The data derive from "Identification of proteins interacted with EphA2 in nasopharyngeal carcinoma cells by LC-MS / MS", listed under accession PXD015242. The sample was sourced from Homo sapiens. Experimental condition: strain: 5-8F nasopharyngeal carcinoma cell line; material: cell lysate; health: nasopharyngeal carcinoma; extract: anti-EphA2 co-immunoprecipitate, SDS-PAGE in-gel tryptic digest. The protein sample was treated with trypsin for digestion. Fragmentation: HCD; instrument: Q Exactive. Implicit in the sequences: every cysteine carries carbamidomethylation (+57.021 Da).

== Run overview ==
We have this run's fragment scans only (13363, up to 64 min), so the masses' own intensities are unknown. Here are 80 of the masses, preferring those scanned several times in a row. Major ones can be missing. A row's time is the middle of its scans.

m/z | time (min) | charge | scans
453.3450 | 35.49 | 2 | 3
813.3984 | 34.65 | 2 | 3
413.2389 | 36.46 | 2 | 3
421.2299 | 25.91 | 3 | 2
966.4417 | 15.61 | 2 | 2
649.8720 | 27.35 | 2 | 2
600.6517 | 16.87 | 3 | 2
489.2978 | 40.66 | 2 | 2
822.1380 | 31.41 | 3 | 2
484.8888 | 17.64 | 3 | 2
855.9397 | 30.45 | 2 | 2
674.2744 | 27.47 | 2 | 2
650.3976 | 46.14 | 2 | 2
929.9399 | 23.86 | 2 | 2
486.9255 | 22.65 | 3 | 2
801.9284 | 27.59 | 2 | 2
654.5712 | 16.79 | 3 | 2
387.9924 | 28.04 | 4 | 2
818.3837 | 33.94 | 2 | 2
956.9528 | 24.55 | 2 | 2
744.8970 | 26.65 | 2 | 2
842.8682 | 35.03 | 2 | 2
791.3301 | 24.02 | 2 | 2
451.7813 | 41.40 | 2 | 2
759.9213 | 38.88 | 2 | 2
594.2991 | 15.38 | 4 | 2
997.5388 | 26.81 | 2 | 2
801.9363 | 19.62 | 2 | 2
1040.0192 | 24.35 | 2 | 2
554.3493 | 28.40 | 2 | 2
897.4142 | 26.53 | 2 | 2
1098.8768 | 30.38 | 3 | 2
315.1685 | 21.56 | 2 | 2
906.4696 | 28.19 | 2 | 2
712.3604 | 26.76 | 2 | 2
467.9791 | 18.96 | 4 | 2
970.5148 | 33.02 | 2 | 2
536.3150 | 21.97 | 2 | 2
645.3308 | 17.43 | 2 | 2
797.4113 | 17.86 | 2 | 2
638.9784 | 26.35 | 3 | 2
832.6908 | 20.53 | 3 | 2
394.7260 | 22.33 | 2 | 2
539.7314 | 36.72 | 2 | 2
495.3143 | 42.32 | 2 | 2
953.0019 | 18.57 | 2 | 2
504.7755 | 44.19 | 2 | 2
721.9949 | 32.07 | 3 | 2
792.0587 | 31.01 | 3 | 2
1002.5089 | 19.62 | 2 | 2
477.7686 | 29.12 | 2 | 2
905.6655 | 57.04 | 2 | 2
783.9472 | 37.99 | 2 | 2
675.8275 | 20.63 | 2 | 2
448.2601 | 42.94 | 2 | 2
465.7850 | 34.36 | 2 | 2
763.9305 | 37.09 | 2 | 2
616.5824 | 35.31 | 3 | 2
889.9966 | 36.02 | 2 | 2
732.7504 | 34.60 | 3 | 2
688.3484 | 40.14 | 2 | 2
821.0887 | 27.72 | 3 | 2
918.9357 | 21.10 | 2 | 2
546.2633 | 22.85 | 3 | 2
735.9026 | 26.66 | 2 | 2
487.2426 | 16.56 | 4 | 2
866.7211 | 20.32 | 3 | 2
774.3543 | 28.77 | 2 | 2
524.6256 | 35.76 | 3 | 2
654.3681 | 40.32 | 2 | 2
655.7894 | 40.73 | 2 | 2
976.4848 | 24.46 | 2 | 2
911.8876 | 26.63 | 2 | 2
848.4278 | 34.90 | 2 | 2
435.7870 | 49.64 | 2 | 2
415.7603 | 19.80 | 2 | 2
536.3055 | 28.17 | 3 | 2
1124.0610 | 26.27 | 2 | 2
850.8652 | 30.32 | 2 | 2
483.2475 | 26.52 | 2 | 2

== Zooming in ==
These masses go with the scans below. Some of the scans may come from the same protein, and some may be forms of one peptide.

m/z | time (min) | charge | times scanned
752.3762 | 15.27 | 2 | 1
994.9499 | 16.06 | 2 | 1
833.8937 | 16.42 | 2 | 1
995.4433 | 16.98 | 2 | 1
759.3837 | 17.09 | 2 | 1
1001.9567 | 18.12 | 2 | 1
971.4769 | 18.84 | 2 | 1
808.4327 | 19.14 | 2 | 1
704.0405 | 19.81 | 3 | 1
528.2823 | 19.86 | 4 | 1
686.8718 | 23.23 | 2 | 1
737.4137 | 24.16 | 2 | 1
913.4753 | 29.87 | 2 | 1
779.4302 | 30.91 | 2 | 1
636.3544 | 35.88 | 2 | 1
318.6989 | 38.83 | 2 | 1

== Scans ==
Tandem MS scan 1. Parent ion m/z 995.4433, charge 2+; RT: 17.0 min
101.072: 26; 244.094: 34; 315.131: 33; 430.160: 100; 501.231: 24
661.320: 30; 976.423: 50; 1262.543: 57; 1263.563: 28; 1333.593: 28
Peaks accounted for: 430.16 b4, 1262.54 y11, 976.42 y8, 315.13 b3, 661.32 y5, 1333.59 y12, 101.07 Imm-Q
First choice: DAQDVQASQAEADQ[+0.9840]QQTR, speculative, 30%; alternatively DAQDVQASQAEADQQQ[+0.9840]TR, speculative, 30%; alternatively DAQDVQASQAEADQQ[+0.9840]QTR, speculative, 25%
Positional isomers that this scan does not fully resolve.
From: Ribosome-binding protein 1 (RRBP1, Q9P2E9)

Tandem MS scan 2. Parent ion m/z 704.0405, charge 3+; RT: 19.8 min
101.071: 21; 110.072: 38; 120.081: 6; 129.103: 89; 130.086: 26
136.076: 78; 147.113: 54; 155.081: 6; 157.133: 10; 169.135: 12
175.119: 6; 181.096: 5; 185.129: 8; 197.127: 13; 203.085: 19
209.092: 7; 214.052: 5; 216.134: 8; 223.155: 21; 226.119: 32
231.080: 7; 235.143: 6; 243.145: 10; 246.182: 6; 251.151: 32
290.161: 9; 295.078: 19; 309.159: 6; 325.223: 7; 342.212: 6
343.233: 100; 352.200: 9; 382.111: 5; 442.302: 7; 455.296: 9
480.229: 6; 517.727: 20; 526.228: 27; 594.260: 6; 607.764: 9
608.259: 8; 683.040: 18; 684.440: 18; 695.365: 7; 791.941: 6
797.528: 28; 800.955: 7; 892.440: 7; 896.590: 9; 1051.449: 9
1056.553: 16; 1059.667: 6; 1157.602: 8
Peaks accounted for: 343.23 y3, 129.10 y1-H2O, 136.08 Imm-Y, 147.11 y1, 226.12 PQ internal, 797.53 y7, 526.23 b10²⁺, 130.09 y1-NH3, 101.07 Imm-Q, 517.73 b10-NH3²⁺, 295.08 b2, 684.44 y6, 197.13 VP internal, 169.14 VP-CO internal, 243.15 NK internal, 896.59 y8, 1051.45 b10, 607.76 b11²⁺, 455.30 VLNK internal, 216.13 SK internal, 231.08 b2-CH4SO, 442.30 y4, 325.22 y3-H2O, 800.96 y15²⁺, 1059.67 y9, 246.18 y2, 791.94 y15-H2O²⁺, 342.21 NKV internal, 382.11 b3
First choice: M[+15.9949]M[+15.9949]SKPQTSGAYVLNKVPVK, firm, 99%
From: RNA-binding protein 27 (RBM27, Q9P2N5)

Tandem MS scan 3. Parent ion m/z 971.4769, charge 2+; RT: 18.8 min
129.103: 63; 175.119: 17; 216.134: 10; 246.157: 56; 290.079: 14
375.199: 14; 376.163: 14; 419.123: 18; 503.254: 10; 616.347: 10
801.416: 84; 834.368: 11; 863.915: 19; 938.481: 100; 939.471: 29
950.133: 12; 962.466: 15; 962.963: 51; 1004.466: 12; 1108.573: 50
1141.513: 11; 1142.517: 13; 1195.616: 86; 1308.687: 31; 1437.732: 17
Peaks accounted for: 938.48 y8, 1195.62 y11, 801.42 y7, 246.16 y2, 962.96 prec-NH3²⁺, 1108.57 y10, 1308.69 y12, 863.92 y15²⁺, 419.12 CEE internal, 175.12 y1, 1437.73 y13, 962.47 prec-H2O²⁺, 290.08 CE internal, 376.16 b3, 375.20 y3, 1142.52 b10 13C, 1004.47 b9, 1141.51 b10, 834.37 b7, 616.35 y5, 503.25 y4, 216.13 b2
First choice: SKCEELSGLHGQLQEAR, firm, 99%
From: Ribosome-binding protein 1 (RRBP1, Q9P2E9)

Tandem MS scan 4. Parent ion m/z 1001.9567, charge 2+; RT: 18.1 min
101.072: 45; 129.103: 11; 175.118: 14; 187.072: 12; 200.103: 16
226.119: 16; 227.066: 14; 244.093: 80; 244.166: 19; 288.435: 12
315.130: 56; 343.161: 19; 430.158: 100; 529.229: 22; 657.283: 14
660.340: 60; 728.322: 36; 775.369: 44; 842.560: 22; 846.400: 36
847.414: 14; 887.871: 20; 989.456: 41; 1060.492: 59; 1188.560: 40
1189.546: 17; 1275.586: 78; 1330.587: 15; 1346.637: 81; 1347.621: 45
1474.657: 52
Peaks accounted for: 430.16 b4, 1346.64 y12, 244.09 QD internal, 1275.59 y11, 660.34 y5, 1060.49 y9, 315.13 b3, 101.07 Imm-Q, 775.37 y6, 989.46 y8, 1188.56 y10, 846.40 y7, 728.32 b7, 529.23 b5, 343.16 QDV internal, 200.10 AQ internal, 657.28 b6, 175.12 y1, 187.07 b2
First choice: DAQDVQASQAE[+14.0157]ADQQQTR, good, 90%
From: Ribosome-binding protein 1 (RRBP1, Q9P2E9)

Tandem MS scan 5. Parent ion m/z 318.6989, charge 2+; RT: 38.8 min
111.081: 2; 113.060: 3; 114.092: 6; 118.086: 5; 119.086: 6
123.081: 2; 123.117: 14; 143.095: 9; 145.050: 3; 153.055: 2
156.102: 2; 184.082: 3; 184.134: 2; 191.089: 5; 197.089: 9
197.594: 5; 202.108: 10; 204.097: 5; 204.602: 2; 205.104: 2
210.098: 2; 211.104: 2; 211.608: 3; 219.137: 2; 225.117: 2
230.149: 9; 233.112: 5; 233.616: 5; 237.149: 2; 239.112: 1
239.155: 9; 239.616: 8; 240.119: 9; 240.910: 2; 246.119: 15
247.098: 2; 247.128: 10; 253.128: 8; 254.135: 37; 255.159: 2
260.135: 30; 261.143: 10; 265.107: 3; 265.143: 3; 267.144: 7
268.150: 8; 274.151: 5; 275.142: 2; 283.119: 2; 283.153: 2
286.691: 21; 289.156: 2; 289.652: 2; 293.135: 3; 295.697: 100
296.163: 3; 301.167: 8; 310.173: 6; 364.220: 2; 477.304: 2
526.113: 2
Peaks accounted for: no assignments
First choice: no confident match

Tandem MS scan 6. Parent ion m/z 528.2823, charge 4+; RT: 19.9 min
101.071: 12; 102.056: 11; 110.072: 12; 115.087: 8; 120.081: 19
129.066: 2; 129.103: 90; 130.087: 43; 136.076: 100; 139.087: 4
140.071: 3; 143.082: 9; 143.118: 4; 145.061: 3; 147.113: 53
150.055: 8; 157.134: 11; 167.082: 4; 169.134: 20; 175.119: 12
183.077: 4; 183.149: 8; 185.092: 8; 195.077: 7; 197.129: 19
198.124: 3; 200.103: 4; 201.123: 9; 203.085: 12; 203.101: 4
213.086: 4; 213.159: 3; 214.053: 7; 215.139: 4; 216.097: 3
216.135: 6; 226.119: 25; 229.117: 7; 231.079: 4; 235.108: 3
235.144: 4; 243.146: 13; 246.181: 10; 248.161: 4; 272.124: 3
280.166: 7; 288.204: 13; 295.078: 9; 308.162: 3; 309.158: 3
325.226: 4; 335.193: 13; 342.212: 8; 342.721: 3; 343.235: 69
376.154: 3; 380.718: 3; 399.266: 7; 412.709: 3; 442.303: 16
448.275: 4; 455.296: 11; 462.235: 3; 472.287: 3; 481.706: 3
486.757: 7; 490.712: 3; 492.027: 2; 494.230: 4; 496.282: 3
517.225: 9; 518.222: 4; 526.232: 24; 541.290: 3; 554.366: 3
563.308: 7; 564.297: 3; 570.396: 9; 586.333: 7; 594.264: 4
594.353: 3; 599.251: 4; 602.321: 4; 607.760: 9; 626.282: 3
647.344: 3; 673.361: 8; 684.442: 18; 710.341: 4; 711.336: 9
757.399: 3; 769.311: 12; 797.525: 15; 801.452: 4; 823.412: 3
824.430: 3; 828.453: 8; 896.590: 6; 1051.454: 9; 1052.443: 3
Same neutral mass as scan 2, in a different charge state and at about the same time. Shared peaks include that scan's b11²⁺, y1, y2, y3, y4, y6, y7 and y8.
Peaks accounted for: 136.08 Imm-Y, 129.10 y1-H2O, 343.24 y3, 147.11 y1, 130.09 y1-NH3, 226.12 PQ internal, 526.23 b10²⁺, 169.13 VP-CO internal, 197.13 VP internal, 684.44 y6, 442.30 y4, 797.53 y7, 243.15 NK internal, 101.07 Imm-Q, 455.30 VLNK internal, 246.18 y2, 517.23 b10-H2O²⁺, 295.08 b2, 607.76 b11²⁺, 1051.45 b10, 570.40 y5, 342.21 NKV internal, 399.27 y7²⁺, 216.14 SK internal, 896.59 y8, 231.08 b2-CH4SO, 325.23 y3-H2O, 599.25 b11-NH3²⁺, 490.71 b9²⁺, 198.12 PQ-CO internal, 594.35 y11²⁺, 145.06 SG internal, 213.16 VL internal, 481.71 b9-H2O²⁺, 216.10 SGA internal, 235.11 AY internal, 342.72 y6²⁺, 129.07 GA internal
First choice: M[+15.9949]M[+15.9949]SKPQTSGAYVLNKVPVK, firm, 99%
From: RNA-binding protein 27 (RBM27, Q9P2N5)

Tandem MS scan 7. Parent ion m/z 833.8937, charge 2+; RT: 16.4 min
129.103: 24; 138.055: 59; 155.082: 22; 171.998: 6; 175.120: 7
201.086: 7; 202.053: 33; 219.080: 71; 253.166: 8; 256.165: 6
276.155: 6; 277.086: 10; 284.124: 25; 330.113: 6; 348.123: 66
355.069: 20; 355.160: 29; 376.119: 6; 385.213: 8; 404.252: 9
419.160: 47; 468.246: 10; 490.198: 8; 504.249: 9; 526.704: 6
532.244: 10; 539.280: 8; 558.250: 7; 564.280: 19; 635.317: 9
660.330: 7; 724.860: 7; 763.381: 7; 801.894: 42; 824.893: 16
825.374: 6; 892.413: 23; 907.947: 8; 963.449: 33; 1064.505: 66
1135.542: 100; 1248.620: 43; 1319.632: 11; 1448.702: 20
Peaks accounted for: 1135.54 y10, 219.08 b2, 348.12 b3, 1064.51 y9, 419.16 b4, 1248.62 y11, 801.89 prec-CH4SO²⁺, 963.45 y8, 355.16 b4-CH4SO, 284.12 b3-CH4SO, 129.10 y1-H2O, 892.41 y7, 155.08 b2-CH4SO, 1448.70 y13, 564.28 y4, 824.89 prec-H2O²⁺, 277.09 M[+15.9949]E internal, 532.24 b5, 468.25 b5-CH4SO, 635.32 y5, 404.25 y3, 504.25 a5, 539.28 b6-CH4SO, 660.33 y12²⁺, 724.86 y13²⁺, 763.38 y6, 201.09 EA internal, 825.37 prec-NH3²⁺, 276.16 y2, 330.11 b3-H2O, 256.17 ALA internal
First choice: AM[+15.9949]EALATAEQACKEK, firm, 99%
From: Ribosome-binding protein 1 (RRBP1, Q9P2E9)

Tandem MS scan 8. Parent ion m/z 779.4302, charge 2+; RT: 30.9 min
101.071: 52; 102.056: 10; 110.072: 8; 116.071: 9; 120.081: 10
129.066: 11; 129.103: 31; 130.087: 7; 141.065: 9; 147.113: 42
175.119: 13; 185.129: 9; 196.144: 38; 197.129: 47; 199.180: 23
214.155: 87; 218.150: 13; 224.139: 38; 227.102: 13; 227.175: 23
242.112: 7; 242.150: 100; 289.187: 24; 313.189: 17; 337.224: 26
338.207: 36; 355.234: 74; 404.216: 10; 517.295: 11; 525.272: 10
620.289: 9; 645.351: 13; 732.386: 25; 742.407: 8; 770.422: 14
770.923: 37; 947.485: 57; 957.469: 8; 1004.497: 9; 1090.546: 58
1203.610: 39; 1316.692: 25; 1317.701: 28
Peaks accounted for: 242.15 b2, 214.16 a2, 355.23 b3, 1090.55 y10, 947.49 y9, 101.07 a1, 147.11 y1, 1203.61 y11, 224.14 b2-H2O, 770.92 prec-NH3²⁺, 338.21 b3-NH3, 129.10 y1-H2O, 1317.70 y12 13C, 337.22 b3-H2O, 1316.69 y12, 732.39 y7, 289.19 y3, 199.18 LL-CO internal, 227.18 LL internal, 770.42 prec-H2O²⁺, 218.15 y2, 645.35 y6, 517.30 y5, 404.22 y4, 130.09 y1-NH3
First choice: QLLLE[+14.0157]SQSQLDAAK, good, 90%
From: Ribosome-binding protein 1 (RRBP1, Q9P2E9)

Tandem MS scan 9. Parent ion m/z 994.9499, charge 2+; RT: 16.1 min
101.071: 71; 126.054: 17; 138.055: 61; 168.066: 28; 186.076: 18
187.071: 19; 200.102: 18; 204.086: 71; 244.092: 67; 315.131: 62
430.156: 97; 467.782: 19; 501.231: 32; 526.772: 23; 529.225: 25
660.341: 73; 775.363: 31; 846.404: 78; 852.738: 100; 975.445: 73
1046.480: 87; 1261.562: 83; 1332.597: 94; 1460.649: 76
Relative to scan 4, the neutral mass is about 14.01 Da lighter. Recurring here: scan 4's b2, b3, b4, b5, y5, y6 and y7. Moved by the same mass: scan 4's y8 to 975.45, y9 to 1046.48, y11 to 1261.56, y12 to 1332.60.
Peaks accounted for: 430.16 b4, 1332.60 y12, 1046.48 y9, 1261.56 y11, 846.40 y7, 1460.65 y13, 660.34 y5, 975.45 y8, 101.07 Imm-Q, 244.09 QD internal, 315.13 b3, 501.23 a5, 775.36 y6, 529.23 b5, 187.07 b2, 200.10 AQ internal
First choice: DAQDVQASQAEADQQQTR, firm, 99%
From: Ribosome-binding protein 1 (RRBP1, Q9P2E9)

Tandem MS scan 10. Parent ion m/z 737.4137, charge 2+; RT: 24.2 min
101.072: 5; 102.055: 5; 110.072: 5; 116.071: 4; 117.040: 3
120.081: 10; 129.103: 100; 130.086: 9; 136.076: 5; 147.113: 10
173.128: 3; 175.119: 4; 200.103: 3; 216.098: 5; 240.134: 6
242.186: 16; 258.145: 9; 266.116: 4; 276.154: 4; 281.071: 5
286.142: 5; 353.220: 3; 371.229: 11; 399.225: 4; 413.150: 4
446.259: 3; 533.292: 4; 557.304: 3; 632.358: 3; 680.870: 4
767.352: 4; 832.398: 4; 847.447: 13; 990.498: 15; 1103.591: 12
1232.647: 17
Peaks accounted for: 129.10 y1-H2O, 1232.65 y11, 242.19 b2, 990.50 y9, 847.45 y8, 1103.59 y10, 371.23 b3, 147.11 y1, 258.15 y2-H2O, 130.09 y1-NH3, 101.07 Imm-Q, 102.06 Imm-E, 216.10 SQ internal, 533.29 y5, 276.15 y2, 680.87 y12²⁺, 353.22 b3-H2O, 632.36 y6, 446.26 y4
First choice: LKELE[+14.0157]SQVSGLEK, good, 90%
From: Ribosome-binding protein 1 (RRBP1, Q9P2E9)

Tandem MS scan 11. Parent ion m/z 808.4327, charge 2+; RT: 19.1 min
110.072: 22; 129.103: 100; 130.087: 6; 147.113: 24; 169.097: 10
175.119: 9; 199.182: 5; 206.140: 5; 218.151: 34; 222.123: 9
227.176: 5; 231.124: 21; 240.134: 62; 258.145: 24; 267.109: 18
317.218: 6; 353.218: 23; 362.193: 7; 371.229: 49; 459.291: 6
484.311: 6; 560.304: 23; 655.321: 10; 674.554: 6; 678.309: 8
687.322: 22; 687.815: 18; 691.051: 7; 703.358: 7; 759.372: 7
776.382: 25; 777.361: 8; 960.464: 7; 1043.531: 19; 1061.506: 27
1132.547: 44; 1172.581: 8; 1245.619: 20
Peaks accounted for: 129.10 y1-H2O, 240.13 b2-H2O, 371.23 b3, 1132.55 y11, 218.15 y2, 1061.51 y10, 258.15 b2, 147.11 y1, 353.22 b3-H2O, 1245.62 y12, 703.36 y7, 960.46 y9, 459.29 y5, 484.31 b4, 130.09 y1-NH3, 317.22 y3, 227.18 LL internal, 199.18 LL-CO internal
First choice: EKLLATEQEDAAVAK, firm, 99%
From: Ribosome-binding protein 1 (RRBP1, Q9P2E9)

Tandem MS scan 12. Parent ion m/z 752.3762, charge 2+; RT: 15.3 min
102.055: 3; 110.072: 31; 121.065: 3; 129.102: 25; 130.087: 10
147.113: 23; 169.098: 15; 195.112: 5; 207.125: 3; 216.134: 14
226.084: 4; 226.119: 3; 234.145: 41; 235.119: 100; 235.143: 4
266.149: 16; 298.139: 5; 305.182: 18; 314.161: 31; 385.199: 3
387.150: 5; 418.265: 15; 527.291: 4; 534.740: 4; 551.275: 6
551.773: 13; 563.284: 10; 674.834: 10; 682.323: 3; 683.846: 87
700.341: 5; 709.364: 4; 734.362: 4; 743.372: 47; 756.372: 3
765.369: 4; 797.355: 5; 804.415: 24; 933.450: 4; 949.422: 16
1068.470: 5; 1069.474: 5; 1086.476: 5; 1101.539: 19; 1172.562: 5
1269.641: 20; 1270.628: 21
Peaks accounted for: 235.12 b2, 683.85 y14²⁺, 743.37 prec-H2O²⁺, 234.15 y2, 314.16 b3-H2O, 110.07 Imm-H, 129.10 y1-H2O, 804.42 y8, 147.11 y1, 1269.64 y13, 1101.54 y11, 305.18 y3, 266.15 PPA internal, 169.10 PA internal, 418.27 y4, 216.13 y2-H2O, 563.28 PPAPAE internal, 130.09 y1-NH3, 674.83 y14-H2O²⁺, 551.28 y11²⁺, 387.15 PSSD internal, 1086.48 b11, 1172.56 y12, 700.34 b7, 195.11 PP internal, 1069.47 b11-H2O 13C, 1068.47 b11-H2O, 298.14 PAE internal, 933.45 y9, 534.74 b11-H2O²⁺, 207.13 a2, 682.32 b7-H2O, 385.20 b4-H2O, 102.06 Imm-E
First choice: HPPAPAEPSSDLASK, firm, 99%
From: Ribosome-binding protein 1 (RRBP1, Q9P2E9)

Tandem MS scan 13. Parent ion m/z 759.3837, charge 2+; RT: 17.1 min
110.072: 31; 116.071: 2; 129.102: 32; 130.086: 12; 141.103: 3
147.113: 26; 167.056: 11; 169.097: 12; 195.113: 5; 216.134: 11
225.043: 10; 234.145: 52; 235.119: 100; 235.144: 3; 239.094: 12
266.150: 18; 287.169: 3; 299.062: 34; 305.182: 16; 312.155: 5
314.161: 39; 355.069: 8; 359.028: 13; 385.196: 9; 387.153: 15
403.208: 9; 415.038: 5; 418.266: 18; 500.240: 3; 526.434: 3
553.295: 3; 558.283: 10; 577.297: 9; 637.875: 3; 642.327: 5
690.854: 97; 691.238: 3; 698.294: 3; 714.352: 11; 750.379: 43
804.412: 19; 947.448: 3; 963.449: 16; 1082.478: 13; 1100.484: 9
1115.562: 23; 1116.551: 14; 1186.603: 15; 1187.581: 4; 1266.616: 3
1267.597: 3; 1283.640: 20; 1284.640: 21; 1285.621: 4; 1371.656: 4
Against scan 12, the neutral mass is about 14.01 Da heavier. Recurring here: scan 12's b2, y1, y2, y3, y4 and y8. Shifted by that mass, divided by the ion's charge: scan 12's b7 to 714.35, y11 to 1115.56, y11²⁺ to 558.28, y12 to 1186.60, y13 to 1283.64.
Peaks accounted for: 235.12 b2, 690.85 y14²⁺, 234.15 y2, 750.38 prec-H2O²⁺, 314.16 b3-H2O, 129.10 y1-H2O, 110.07 Imm-H, 147.11 y1, 1115.56 y11, 1284.64 y13 13C, 1283.64 y13, 804.41 y8, 266.15 PPA internal, 418.27 y4, 305.18 y3, 1186.60 y12, 387.15 PSSD internal, 1082.48 b11-H2O, 130.09 y1-NH3, 169.10 PA internal, 714.35 b7, 216.13 y2-H2O, 558.28 y11²⁺, 403.21 b4, 385.20 b4-H2O, 577.30 PPAPAE[+14.0157] internal, 312.16 PAE[+14.0157] internal, 195.11 PP internal, 642.33 y13²⁺, 1371.66 b14, 1266.62 b13-H2O, 553.30 b6-H2O, 287.17 y3-H2O, 141.10 PA-CO internal
First choice: HPPAPAE[+14.0157]PSSDLASK, good, 90%
From: Ribosome-binding protein 1 (RRBP1, Q9P2E9)

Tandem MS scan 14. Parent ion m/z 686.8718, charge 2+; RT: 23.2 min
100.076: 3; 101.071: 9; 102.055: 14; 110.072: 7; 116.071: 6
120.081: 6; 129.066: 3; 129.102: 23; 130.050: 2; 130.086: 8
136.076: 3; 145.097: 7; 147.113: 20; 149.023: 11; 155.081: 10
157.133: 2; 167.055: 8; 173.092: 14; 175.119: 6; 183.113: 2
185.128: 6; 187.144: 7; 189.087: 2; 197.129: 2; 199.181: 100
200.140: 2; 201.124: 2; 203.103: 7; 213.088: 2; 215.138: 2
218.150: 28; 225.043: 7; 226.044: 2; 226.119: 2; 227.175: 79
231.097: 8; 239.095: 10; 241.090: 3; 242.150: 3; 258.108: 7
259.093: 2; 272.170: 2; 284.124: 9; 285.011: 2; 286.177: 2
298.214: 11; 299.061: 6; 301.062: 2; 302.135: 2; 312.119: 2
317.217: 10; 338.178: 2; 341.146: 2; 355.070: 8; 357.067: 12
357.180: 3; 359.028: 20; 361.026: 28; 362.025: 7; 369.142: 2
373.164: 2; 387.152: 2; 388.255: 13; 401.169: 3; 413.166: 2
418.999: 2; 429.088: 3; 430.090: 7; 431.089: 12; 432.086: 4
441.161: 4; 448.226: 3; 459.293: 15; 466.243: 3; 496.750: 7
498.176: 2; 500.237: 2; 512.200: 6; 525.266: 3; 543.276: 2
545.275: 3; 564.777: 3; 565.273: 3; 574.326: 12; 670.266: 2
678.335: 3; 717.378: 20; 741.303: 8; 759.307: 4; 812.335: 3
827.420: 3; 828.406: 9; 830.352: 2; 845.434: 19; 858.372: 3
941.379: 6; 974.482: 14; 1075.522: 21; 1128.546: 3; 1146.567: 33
Compared with scan 11, the neutral mass is about 243.12 Da lighter. The peaks in common include that scan's y1, y2, y3 and y5.
Peaks accounted for: 199.18 a2, 227.18 b2, 1146.57 y11, 218.15 y2, 129.10 y1-H2O, 1075.52 y10, 147.11 y1, 717.38 y7, 845.43 y8, 459.29 y5, 102.06 Imm-E, 173.09 AT internal, 974.48 y9, 388.26 y4, 574.33 y6, 298.21 b3, 155.08 AT-H2O internal, 317.22 y3, 828.41 y8-NH3, 101.07 Imm-Q, 284.12 ATE-H2O internal, 231.10 TE internal, 130.09 y1-NH3, 145.10 AT-CO internal, 203.10 TE-CO internal, 258.11 EQ internal, 185.13 LA internal, 565.27 y11-NH3²⁺, 1128.55 y11-H2O, 827.42 y8-H2O, 242.15 AAV internal, 564.78 y11-H2O²⁺, 401.17 EQE[+14.0157] internal, 369.14 QE[+14.0157]D-H2O internal, 157.13 LA-CO internal, 213.09 TE-H2O internal, 200.14 y2-H2O, 387.15 QE[+14.0157]D internal, 259.09 E[+14.0157]D internal, 286.18 LAT internal, 201.12 y2-NH3, 302.14 ATE internal
First choice: LLATEQE[+14.0157]DAAVAK, good, 85%
From: Ribosome-binding protein 1 (RRBP1, Q9P2E9)

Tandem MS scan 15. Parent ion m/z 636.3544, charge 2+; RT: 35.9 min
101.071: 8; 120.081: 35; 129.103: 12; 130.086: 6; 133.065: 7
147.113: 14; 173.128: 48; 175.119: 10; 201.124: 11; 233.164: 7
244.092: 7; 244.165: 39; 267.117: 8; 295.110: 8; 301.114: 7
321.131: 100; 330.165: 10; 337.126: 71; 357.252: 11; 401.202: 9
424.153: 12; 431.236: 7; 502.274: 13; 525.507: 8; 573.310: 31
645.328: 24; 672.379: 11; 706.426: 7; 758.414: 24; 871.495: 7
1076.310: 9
Peaks accounted for: 173.13 a2, 758.41 y7, 645.33 y6, 502.27 y5, 201.12 b2, 175.12 y1, 330.17 b3, 401.20 b4, 101.07 Imm-Q, 871.50 y8, 431.24 y4
First choice: SIEALLE[+14.0157]AGQAR, good, 90%
From: Ribosome-binding protein 1 (RRBP1, Q9P2E9)

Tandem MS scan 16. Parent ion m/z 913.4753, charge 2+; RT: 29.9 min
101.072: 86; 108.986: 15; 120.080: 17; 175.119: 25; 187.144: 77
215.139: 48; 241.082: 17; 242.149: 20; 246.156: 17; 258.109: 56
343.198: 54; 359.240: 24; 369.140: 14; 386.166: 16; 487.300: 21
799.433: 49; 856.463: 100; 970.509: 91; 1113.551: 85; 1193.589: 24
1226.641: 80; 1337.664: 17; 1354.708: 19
Peaks accounted for: 856.46 y8, 970.51 y9, 101.07 Imm-Q, 1226.64 y11, 187.14 a2, 258.11 QE internal, 343.20 b3, 215.14 b2, 175.12 y1, 359.24 y3, 487.30 y4, 242.15 LQ internal, 1354.71 y12, 246.16 y2, 386.17 QEQ internal
First choice: TLQEQLE[+14.0157]NGPNTQLAR, good, 90%
From: Ribosome-binding protein 1 (RRBP1, Q9P2E9)

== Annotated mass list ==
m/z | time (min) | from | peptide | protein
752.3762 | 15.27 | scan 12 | HPPAPAEPSSDLASK | RRBP1
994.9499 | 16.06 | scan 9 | DAQDVQASQAEADQQQTR | RRBP1
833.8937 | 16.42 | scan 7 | AM[+15.9949]EALATAEQACKEK | RRBP1
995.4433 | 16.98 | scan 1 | DAQDVQASQAEADQ[+0.9840]QQTR (site uncertain) | RRBP1
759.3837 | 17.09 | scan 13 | HPPAPAE[+14.0157]PSSDLASK | RRBP1
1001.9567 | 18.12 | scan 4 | DAQDVQASQAE[+14.0157]ADQQQTR | RRBP1
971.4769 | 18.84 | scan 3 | SKCEELSGLHGQLQEAR | RRBP1
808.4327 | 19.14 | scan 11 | EKLLATEQEDAAVAK | RRBP1
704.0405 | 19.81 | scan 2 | M[+15.9949]M[+15.9949]SKPQTSGAYVLNKVPVK | RBM27
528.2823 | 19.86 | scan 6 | M[+15.9949]M[+15.9949]SKPQTSGAYVLNKVPVK | RBM27
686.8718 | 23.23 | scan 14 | LLATEQE[+14.0157]DAAVAK | RRBP1
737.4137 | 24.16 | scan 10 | LKELE[+14.0157]SQVSGLEK | RRBP1
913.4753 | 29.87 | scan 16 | TLQEQLE[+14.0157]NGPNTQLAR | RRBP1
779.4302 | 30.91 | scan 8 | QLLLE[+14.0157]SQSQLDAAK | RRBP1
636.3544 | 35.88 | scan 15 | SIEALLE[+14.0157]AGQAR | RRBP1
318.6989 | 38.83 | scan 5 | unlabelled | -

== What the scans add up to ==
- Scans 1, 3, 4, 7, 8, 9, 10, 11, 12, 13, 14, 15 and 16: 10 peptides of Ribosome-binding protein 1 (RRBP1, Q9P2E9). These scans cover residues 706-720, 782-797, 931-947, 959-1001, 1027-1041, 1099-1113 and 1228-1241 of its 1410 residues.